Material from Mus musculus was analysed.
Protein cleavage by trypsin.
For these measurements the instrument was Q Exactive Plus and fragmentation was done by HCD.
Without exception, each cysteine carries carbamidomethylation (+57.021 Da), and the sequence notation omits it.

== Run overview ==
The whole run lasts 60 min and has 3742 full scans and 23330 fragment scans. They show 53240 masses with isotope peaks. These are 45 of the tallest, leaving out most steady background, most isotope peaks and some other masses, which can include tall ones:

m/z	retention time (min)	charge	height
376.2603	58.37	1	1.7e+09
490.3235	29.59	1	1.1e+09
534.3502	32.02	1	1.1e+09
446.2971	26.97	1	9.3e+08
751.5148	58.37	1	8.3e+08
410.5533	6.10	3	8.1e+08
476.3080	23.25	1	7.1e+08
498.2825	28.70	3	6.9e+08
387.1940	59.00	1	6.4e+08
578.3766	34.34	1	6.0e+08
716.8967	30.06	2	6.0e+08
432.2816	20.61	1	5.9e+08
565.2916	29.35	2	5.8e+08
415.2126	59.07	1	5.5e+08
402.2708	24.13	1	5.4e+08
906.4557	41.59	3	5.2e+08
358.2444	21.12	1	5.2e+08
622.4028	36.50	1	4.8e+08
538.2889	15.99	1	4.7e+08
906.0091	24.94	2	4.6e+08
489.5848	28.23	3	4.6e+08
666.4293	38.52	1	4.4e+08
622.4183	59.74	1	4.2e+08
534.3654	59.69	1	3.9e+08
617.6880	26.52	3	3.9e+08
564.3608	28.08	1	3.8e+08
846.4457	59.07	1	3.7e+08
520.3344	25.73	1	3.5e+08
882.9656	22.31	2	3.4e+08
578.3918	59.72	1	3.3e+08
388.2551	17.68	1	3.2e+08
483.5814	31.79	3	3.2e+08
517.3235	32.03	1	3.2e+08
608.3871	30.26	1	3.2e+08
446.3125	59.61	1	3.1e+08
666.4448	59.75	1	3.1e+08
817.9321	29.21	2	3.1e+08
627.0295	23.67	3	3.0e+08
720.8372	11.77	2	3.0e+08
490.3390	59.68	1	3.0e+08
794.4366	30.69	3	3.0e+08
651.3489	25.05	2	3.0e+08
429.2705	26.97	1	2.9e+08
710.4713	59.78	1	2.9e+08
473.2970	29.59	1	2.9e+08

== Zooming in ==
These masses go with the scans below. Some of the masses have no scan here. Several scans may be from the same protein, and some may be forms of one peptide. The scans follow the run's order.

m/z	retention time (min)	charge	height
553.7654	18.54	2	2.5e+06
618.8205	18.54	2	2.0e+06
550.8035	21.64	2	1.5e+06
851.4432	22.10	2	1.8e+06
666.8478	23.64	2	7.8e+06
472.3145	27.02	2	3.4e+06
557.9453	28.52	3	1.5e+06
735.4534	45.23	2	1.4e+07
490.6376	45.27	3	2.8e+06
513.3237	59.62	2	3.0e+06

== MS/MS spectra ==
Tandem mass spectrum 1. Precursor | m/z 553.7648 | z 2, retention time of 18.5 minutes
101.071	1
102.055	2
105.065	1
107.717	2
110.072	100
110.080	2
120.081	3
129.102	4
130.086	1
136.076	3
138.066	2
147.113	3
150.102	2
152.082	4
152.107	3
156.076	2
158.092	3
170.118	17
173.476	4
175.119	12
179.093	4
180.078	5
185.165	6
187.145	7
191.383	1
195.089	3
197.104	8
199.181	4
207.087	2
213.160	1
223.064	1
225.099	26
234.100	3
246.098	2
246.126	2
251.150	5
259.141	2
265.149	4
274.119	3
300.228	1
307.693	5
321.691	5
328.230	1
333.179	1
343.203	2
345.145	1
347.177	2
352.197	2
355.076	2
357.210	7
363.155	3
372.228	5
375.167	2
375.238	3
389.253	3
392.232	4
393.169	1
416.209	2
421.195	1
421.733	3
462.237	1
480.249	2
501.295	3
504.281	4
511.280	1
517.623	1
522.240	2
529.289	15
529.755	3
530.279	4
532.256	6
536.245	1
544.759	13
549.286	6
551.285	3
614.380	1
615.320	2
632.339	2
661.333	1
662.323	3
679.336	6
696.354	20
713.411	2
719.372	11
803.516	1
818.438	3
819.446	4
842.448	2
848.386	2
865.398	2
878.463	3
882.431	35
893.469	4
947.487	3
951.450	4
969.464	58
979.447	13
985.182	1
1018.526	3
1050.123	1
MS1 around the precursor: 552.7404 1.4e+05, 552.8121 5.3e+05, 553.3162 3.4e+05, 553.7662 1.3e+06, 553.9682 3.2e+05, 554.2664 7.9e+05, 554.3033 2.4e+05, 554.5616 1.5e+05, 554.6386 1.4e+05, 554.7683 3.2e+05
Identified fragments: immonium H (110.072); y6 (969.464); y5 (882.431); b2 (225.099); y4 (696.354); precursor-H2O(2+) (544.759); y1 (175.119); a2 (197.104); y3 (549.286); y3-NH3 (532.256); y2-NH3 (372.228); y6-H2O (951.450); immonium F (120.081); internal SW (274.119); y2 (389.253); y1-NH3 (158.092); internal SW-CO (246.126); b2-H2O (207.087); y5-NH3 (865.398); internal FCK[hydroxyisobutyryl] (522.240); b3-H2O (393.169)
Likeliest peptide: HSWFCK[hydroxyisobutyryl]R (prob. 0.90)
From: PHD finger protein 24 (Phf24, Q80TL4)

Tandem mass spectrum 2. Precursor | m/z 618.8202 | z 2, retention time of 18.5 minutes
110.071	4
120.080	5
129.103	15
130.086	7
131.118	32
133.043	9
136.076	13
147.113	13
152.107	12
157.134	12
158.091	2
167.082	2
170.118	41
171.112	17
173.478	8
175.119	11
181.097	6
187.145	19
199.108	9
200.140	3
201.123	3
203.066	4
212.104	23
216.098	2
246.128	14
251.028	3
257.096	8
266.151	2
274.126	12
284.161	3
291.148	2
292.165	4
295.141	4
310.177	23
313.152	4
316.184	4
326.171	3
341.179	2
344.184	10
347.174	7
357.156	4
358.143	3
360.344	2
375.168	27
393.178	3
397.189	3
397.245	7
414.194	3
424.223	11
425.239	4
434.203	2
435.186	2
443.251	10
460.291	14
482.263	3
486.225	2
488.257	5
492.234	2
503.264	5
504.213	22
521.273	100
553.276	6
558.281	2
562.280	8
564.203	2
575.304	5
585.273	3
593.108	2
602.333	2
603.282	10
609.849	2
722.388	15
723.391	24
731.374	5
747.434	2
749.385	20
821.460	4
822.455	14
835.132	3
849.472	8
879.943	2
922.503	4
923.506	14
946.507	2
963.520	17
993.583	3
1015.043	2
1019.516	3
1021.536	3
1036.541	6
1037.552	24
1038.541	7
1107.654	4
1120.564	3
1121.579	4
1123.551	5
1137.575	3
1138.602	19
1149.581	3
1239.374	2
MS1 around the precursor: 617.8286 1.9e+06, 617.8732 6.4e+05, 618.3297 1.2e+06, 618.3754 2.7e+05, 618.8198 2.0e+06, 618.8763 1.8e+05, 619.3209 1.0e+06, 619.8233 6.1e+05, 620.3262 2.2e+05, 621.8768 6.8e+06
Identified fragments: y4 (521.273); internal PNY (375.168); y2 (310.177); internal CK[hydroxyisobutyryl]E (504.213); y6 (749.385); y7 (963.520); y1-H2O (129.103); a2 (246.128); immonium Y (136.076); y1 (147.113); b2 (274.126); y3 (424.223); internal CK[hydroxyisobutyryl]EV (603.282); internal K[hydroxyisobutyryl]EV (443.251); immonium C(cam) (133.043); y8(2+) (562.280); y1-NH3 (130.086); y8-H2O(2+) (553.276); b3 (488.257); y6-H2O (731.374); y4-H2O (503.264); y8 (1123.551); y2-H2O (292.165); internal K[hydroxyisobutyryl]EV-H2O (425.239); y7(2+) (482.263); internal EVP (326.171)
Likeliest peptide: LCK[hydroxyisobutyryl]EVPNYK (prob. 0.90)
From: Small ribosomal subunit protein eS25 (Rps25, P62852)

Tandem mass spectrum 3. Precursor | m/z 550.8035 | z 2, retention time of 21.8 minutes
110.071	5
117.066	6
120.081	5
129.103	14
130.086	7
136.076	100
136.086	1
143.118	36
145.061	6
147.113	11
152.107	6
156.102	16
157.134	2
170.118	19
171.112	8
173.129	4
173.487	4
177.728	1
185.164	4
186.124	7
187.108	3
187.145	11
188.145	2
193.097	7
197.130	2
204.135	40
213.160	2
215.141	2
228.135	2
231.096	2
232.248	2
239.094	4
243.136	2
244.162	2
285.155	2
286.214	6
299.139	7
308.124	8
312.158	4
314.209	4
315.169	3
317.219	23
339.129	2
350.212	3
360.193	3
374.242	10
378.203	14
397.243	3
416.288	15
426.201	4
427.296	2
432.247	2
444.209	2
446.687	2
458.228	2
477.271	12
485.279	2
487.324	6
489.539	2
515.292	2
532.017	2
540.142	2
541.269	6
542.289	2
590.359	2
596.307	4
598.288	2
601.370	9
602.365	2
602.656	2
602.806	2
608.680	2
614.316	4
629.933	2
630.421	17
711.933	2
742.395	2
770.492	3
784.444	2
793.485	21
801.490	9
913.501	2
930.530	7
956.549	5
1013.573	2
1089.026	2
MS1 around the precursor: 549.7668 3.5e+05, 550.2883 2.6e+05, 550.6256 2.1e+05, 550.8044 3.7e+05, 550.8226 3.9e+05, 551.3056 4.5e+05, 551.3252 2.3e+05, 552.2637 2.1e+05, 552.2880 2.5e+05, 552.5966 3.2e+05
Identified fragments: immonium Y (136.076); y2 (204.135); internal LG-CO (143.118); y3 (317.219); y6 (793.485); y5 (630.421); y4 (416.288); internal YK[hydroxyisobutyryl] (378.203); y1-H2O (129.103); internal YK[hydroxyisobutyryl]V (477.271); y1 (147.113); b3 (308.124); internal LG (171.112); y1-NH3 (130.086); y2-H2O (186.124); internal K[hydroxyisobutyryl]V-CO (286.214); internal YYK[hydroxyisobutyryl] (541.269); b2 (145.061); a2 (117.066); y7 (956.549); internal K[hydroxyisobutyryl]V (314.209); internal VL-CO (185.164); y6(2+) (397.243); y2-NH3 (187.108); internal GYYK[hydroxyisobutyryl] (598.288); internal YK[hydroxyisobutyryl]VL (590.359); internal K[hydroxyisobutyryl]VL (427.296); internal VL (213.160); precursor-NH3(2+) (542.289); y8 (1013.573)
Likeliest peptide: SGYYK[hydroxyisobutyryl]VLGK (prob. 0.90)
From: Large ribosomal subunit protein uL15 (Rpl27a, P14115)

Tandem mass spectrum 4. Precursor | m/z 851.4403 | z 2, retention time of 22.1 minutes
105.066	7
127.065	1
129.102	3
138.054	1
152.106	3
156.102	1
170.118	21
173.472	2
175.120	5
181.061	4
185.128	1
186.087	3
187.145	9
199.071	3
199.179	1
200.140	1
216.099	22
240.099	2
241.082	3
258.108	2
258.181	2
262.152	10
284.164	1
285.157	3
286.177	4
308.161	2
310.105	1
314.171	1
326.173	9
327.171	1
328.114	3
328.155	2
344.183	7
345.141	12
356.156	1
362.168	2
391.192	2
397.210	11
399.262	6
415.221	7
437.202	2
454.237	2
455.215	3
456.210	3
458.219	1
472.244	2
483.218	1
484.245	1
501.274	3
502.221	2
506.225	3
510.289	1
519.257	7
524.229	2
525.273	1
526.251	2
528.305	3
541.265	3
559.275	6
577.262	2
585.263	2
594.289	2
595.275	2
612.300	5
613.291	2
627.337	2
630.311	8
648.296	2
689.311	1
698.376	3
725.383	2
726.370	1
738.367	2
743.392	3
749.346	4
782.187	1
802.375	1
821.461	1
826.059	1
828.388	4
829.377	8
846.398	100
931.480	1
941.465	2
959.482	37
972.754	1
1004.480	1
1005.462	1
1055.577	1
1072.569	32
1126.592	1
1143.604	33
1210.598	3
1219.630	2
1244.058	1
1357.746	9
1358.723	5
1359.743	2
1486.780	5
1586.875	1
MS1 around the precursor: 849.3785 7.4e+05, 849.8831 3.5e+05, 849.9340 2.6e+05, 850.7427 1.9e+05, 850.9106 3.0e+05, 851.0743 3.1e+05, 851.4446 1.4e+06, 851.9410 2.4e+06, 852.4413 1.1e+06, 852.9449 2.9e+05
Identified fragments: y7 (846.398); y8 (959.482); y10 (1143.604); y9 (1072.569); b2 (216.099); b3 (345.141); internal EK[hydroxyisobutyryl]A-H2O (397.210); y2 (262.152); y11 (1357.746); internal EK[hydroxyisobutyryl]-H2O (326.173); y7-NH3 (829.377); b5 (630.311); y4 (519.257); internal EK[hydroxyisobutyryl]A (415.221); internal EK[hydroxyisobutyryl] (344.183); b4 (559.275); internal K[hydroxyisobutyryl]AL (399.262); y1 (175.120); y12 (1486.780); b5-H2O (612.300); internal K[hydroxyisobutyryl]A (286.177); y7-H2O (828.388); y6 (749.346); b6 (743.392); b4-H2O (541.265); internal EK[hydroxyisobutyryl]AL (528.305); b2-NH3 (199.071); b3-NH3 (328.114); internal PTEQ (456.210); b5-NH3 (613.291); internal QE (258.108); b6-H2O (725.383); internal QEK[hydroxyisobutyryl] (472.244); y8-H2O (941.465); y3 (391.192); internal K[hydroxyisobutyryl]A-CO (258.181); internal QE-H2O (240.099); y5 (648.296); internal AL (185.128); b6-NH3 (726.370)
Likeliest peptide: SQEK[hydroxyisobutyryl]ALLPTEQESR (prob. 0.90)
From: PHD finger protein 24 (Phf24, Q80TL4)

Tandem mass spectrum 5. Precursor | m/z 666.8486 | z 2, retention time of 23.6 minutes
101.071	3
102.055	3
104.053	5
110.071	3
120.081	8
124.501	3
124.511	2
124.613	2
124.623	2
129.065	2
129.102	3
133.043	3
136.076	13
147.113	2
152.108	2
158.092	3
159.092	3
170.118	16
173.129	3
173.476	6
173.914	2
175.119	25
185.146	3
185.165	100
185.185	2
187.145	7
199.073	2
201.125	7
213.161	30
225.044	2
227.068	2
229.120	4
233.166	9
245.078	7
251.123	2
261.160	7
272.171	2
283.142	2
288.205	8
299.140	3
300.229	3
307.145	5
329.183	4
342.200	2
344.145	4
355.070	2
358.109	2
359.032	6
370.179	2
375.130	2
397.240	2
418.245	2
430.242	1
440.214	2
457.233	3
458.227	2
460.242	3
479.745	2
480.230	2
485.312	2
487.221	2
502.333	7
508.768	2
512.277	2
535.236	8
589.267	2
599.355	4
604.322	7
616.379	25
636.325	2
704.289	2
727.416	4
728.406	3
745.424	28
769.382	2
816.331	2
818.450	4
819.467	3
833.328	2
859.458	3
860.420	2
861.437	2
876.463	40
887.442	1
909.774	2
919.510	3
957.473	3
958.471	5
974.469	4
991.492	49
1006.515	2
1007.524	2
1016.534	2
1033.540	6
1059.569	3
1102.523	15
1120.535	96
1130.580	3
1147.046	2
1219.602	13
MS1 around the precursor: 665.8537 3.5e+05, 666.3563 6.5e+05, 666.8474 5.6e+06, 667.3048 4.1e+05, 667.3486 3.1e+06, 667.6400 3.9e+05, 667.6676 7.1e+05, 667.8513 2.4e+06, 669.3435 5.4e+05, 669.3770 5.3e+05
Identified fragments: a2 (185.165); y8 (1120.535); y7 (991.492); y6 (876.463); b2 (213.161); y5 (745.424); y1 (175.119); y4 (616.379); y8-H2O (1102.523); y9 (1219.602); y2 (288.205); y3 (502.333); internal VE-CO (201.125); internal ED (245.078); immonium M (104.053); y5-H2O (727.416); internal NK[hydroxyisobutyryl] (329.183); internal VE (229.120); internal VED (344.145); y7-NH3 (974.469); y4-NH3 (599.355); b4 (457.233); immonium E (102.055); y1-NH3 (158.092); internal ENK[hydroxyisobutyryl]-H2O (440.214); b3 (342.200); internal ED-H2O (227.068); y3-NH3 (485.312); internal MENK[hydroxyisobutyryl] (589.267); internal ENK[hydroxyisobutyryl] (458.227)
Likeliest peptide: LVEDMENK[hydroxyisobutyryl]IR (prob. 0.90)
From: F-actin-capping protein subunit beta (Capzb, P47757)

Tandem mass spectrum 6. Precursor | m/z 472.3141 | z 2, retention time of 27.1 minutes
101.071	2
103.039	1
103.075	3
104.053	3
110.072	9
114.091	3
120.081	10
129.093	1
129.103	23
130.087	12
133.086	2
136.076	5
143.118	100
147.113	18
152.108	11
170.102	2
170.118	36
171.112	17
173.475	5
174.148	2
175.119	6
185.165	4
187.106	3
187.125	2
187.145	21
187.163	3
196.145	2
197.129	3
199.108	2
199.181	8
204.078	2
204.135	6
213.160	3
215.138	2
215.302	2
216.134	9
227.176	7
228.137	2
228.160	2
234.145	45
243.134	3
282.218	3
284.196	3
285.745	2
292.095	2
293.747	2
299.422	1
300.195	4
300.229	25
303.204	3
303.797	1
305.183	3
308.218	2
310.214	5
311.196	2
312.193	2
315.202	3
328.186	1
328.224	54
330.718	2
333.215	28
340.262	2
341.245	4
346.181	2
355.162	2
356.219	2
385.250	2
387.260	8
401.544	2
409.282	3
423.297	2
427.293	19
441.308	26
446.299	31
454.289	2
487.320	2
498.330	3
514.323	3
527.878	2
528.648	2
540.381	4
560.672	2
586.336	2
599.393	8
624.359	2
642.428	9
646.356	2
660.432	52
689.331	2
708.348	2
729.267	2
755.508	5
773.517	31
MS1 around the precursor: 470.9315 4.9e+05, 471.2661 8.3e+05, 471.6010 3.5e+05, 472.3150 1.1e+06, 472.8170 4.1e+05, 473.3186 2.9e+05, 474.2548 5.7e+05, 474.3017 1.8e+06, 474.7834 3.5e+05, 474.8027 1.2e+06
Identified fragments: a2 (143.118); internal IK[hydroxyisobutyryl] (328.224); y5 (660.432); y2 (234.145); y6 (773.517); y4 (446.299); y3 (333.215); internal LIK[hydroxyisobutyryl] (441.308); internal IK[hydroxyisobutyryl]-CO (300.229); y1-H2O (129.103); internal K[hydroxyisobutyryl]LV (427.293); y1 (147.113); b2 (171.112); y1-NH3 (130.087); y5-H2O (642.428); y2-H2O (216.134); y6(2+) (387.260); internal LI-CO (199.181); internal LI (227.176); y6-H2O (755.508); internal LVS (300.195); internal IK[hydroxyisobutyryl]LV (540.381); internal LV-CO (185.165); internal K[hydroxyisobutyryl]LVS (514.323); b3 (284.196); internal VS (187.106); b4 (498.330); internal LV (213.160); y3-H2O (315.202); y5(2+) (330.718); y4-NH3(2+) (215.138)
Likeliest peptide: GLIK[hydroxyisobutyryl]LVSK (prob. 0.90)
From: Small ribosomal subunit protein eS25 (Rps25, P62852)

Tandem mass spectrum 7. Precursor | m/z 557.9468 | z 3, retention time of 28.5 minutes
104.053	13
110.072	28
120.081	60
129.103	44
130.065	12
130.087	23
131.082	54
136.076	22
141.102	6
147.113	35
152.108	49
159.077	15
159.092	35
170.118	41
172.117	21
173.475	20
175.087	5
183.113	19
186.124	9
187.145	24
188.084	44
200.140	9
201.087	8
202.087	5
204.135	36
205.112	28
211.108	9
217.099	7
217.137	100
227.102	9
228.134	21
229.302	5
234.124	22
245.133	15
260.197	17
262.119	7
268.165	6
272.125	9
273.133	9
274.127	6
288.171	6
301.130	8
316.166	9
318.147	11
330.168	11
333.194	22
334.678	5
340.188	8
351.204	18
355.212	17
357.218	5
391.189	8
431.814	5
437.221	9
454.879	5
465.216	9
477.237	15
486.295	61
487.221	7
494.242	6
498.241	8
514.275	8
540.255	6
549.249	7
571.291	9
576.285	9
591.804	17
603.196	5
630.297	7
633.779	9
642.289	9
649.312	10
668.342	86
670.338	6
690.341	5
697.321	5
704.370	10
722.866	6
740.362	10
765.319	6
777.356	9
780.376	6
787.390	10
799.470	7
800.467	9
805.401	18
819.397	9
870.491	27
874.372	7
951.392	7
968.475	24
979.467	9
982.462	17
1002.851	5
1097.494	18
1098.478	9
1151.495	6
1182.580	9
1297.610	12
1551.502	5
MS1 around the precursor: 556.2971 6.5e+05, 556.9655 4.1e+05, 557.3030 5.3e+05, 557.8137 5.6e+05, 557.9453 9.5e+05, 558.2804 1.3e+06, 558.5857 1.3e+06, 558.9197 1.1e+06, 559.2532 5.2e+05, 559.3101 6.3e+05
Identified fragments: y6 (668.342); immonium F (120.081); y1-H2O (129.103); y2 (204.135); y1 (147.113); immonium H (110.072); y8 (968.475); y1-NH3 (130.087); immonium Y (136.076); y3-H2O (333.194); b2 (228.134); y3 (351.204); y7 (805.401); y9(2+) (591.804); internal FDK[hydroxyisobutyryl] (477.237); y10 (1297.610); internal PGY (318.147); y10(2+) (649.312); b5 (704.370); a2 (200.140); b2-NH3 (211.108); y9 (1182.580); y5 (571.291); y2-H2O (186.124); internal PGYF (465.216); y4 (514.275); b7-NH3(2+) (494.242); y6(2+) (334.678)
Likeliest peptide: INFDK[hydroxyisobutyryl]YHPGYFGK (prob. 0.90)
From: Large ribosomal subunit protein uL15 (Rpl27a, P14115)

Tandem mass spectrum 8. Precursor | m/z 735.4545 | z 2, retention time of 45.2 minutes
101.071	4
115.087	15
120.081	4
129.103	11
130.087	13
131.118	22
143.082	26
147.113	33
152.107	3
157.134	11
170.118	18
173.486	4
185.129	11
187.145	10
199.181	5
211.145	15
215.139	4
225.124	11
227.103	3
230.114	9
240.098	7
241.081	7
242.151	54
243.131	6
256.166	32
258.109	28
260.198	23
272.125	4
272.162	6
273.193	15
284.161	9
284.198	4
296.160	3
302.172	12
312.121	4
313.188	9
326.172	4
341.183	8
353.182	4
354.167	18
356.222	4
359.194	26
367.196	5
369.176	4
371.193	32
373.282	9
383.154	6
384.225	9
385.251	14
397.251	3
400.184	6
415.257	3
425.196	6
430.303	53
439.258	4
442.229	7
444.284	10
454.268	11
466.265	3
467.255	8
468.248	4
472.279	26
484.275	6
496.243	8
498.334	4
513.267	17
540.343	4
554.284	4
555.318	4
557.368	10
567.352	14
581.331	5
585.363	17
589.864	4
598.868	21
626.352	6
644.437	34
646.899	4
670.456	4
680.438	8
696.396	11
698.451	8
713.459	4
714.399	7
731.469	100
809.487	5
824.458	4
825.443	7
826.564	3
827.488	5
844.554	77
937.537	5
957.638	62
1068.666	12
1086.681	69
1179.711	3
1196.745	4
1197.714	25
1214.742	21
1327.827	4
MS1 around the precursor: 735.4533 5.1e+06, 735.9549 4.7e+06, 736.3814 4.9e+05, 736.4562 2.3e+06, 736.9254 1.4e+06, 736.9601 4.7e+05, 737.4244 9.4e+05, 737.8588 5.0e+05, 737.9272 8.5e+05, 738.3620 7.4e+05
Identified fragments: y6 (731.469); y7 (844.554); y9 (1086.681); y8 (957.638); internal LQ (242.151); y4 (430.303); y5 (644.437); y1 (147.113); internal LQE (371.193); b3 (256.166); internal QE (258.109); internal SK[hydroxyisobutyryl]G (359.194); internal LSK[hydroxyisobutyryl]G (472.279); b2 (143.082); y10-NH3 (1197.714); y2 (260.198); y10 (1214.742); y10-H2O(2+) (598.868); b5 (513.267); a2 (115.087); y1-NH3 (130.087); y9-H2O (1068.666); internal SK[hydroxyisobutyryl] (302.172); y1-H2O (129.103); internal AL (185.129); internal AL-CO (157.134); internal QE-CO (230.114); y3 (373.282); b4 (384.225); internal ALQ (313.188); internal SK[hydroxyisobutyryl]-H2O (284.161); b5-NH3 (496.243); internal SK[hydroxyisobutyryl]G-H2O (341.183); internal QE-H2O (240.098); internal ALQE (442.229); b6 (626.352); internal K[hydroxyisobutyryl]G (272.162); internal LQEL (484.275); b4-NH3 (367.196); internal GLI (284.198); internal LQE-H2O (353.182); immonium Q (101.071); y6-H2O (713.459); internal K[hydroxyisobutyryl]GLI (498.334); y11 (1327.827); internal LSK[hydroxyisobutyryl] (415.257)
Likeliest peptide: AALQELLSK[hydroxyisobutyryl]GLIK (prob. 0.90)
From: Small ribosomal subunit protein eS25 (Rps25, P62852)

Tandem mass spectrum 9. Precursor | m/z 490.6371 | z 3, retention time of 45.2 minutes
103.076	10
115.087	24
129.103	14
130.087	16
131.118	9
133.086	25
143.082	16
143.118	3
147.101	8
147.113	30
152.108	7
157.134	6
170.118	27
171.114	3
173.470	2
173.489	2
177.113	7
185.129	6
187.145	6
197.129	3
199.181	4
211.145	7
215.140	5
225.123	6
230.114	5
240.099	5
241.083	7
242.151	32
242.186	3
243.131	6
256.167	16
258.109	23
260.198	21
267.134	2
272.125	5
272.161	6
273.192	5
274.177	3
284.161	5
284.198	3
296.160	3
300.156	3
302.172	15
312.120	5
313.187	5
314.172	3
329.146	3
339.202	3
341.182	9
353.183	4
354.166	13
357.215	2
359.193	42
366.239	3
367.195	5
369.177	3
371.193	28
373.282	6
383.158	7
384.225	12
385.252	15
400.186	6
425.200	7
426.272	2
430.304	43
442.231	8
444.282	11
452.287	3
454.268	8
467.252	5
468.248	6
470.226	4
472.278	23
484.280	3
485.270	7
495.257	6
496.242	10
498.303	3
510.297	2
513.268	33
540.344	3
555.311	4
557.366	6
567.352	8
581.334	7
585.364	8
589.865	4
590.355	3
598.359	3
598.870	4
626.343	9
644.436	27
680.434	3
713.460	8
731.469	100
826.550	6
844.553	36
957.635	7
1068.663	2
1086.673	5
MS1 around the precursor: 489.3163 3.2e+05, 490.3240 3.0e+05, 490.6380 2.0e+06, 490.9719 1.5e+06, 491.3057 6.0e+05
The same neutral mass as scan 8, in a different charge state and at about the same time. The peaks in common include scan 8's y2, y3, y4, y5, y6, y7, y8 and y9.
Identified fragments: y6 (731.469); y4 (430.304); internal SK[hydroxyisobutyryl]G (359.193); y7 (844.553); b5 (513.268); internal LQ (242.151); y1 (147.113); internal LQE (371.193); y5 (644.436); a2 (115.087); internal LSK[hydroxyisobutyryl]G (472.278); internal QE (258.109); y2 (260.198); b3 (256.167); b2 (143.082); y1-NH3 (130.087); internal SK[hydroxyisobutyryl] (302.172); y1-H2O (129.103); b4 (384.225); b5-NH3 (496.242); internal SK[hydroxyisobutyryl]G-H2O (341.182); y6-H2O (713.460); internal ALQE (442.231); y8 (957.635); a5 (485.270); internal K[hydroxyisobutyryl]G (272.161); y3 (373.282); y7-H2O (826.550); internal AL (185.129); internal AL-CO (157.134); b5-H2O (495.257); y3(2+) (187.145); internal SK[hydroxyisobutyryl]-H2O (284.161); internal ALQ (313.187); internal QE-CO (230.114); b4-NH3 (367.195); internal QE-H2O (240.099); y9 (1086.673); y10-H2O(2+) (598.870); internal LQE-H2O (353.183); y2-H2O (242.186); internal LQEL (484.280); y6(2+) (366.239); internal GLI (284.198); internal GL-CO (143.118); internal SK[hydroxyisobutyryl]-CO (274.177); internal GL (171.114); y9-H2O (1068.663)
Likeliest peptide: AALQELLSK[hydroxyisobutyryl]GLIK (prob. 0.90)
From: Small ribosomal subunit protein eS25 (Rps25, P62852)

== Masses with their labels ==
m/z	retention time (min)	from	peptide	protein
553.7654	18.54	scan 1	HSWFCK[hydroxyisobutyryl]R	Phf24
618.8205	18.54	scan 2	LCK[hydroxyisobutyryl]EVPNYK	Rps25
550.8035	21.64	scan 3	SGYYK[hydroxyisobutyryl]VLGK	Rpl27a
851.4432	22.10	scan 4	SQEK[hydroxyisobutyryl]ALLPTEQESR	Phf24
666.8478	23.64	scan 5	LVEDMENK[hydroxyisobutyryl]IR	Capzb
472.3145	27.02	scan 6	GLIK[hydroxyisobutyryl]LVSK	Rps25
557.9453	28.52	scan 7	INFDK[hydroxyisobutyryl]YHPGYFGK	Rpl27a
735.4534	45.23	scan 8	AALQELLSK[hydroxyisobutyryl]GLIK	Rps25
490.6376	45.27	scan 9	AALQELLSK[hydroxyisobutyryl]GLIK	Rps25
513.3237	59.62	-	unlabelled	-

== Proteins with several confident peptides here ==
- Scans 1 and 4: 2 peptides of PHD finger protein 24 (Phf24, Q80TL4). These scans cover residues 321-327 and 356-369 of its 400 residues.
- Scans 2, 6, 8 and 9: 3 peptides of Small ribosomal subunit protein eS25 (Rps25, P62852). These scans cover residues 58-66 and 86-102 of its 125 residues.
- Scans 3 and 7: 2 peptides of Large ribosomal subunit protein uL15 (Rpl27a, P14115). These scans cover residues 43-55 and 106-114 of its 148 residues.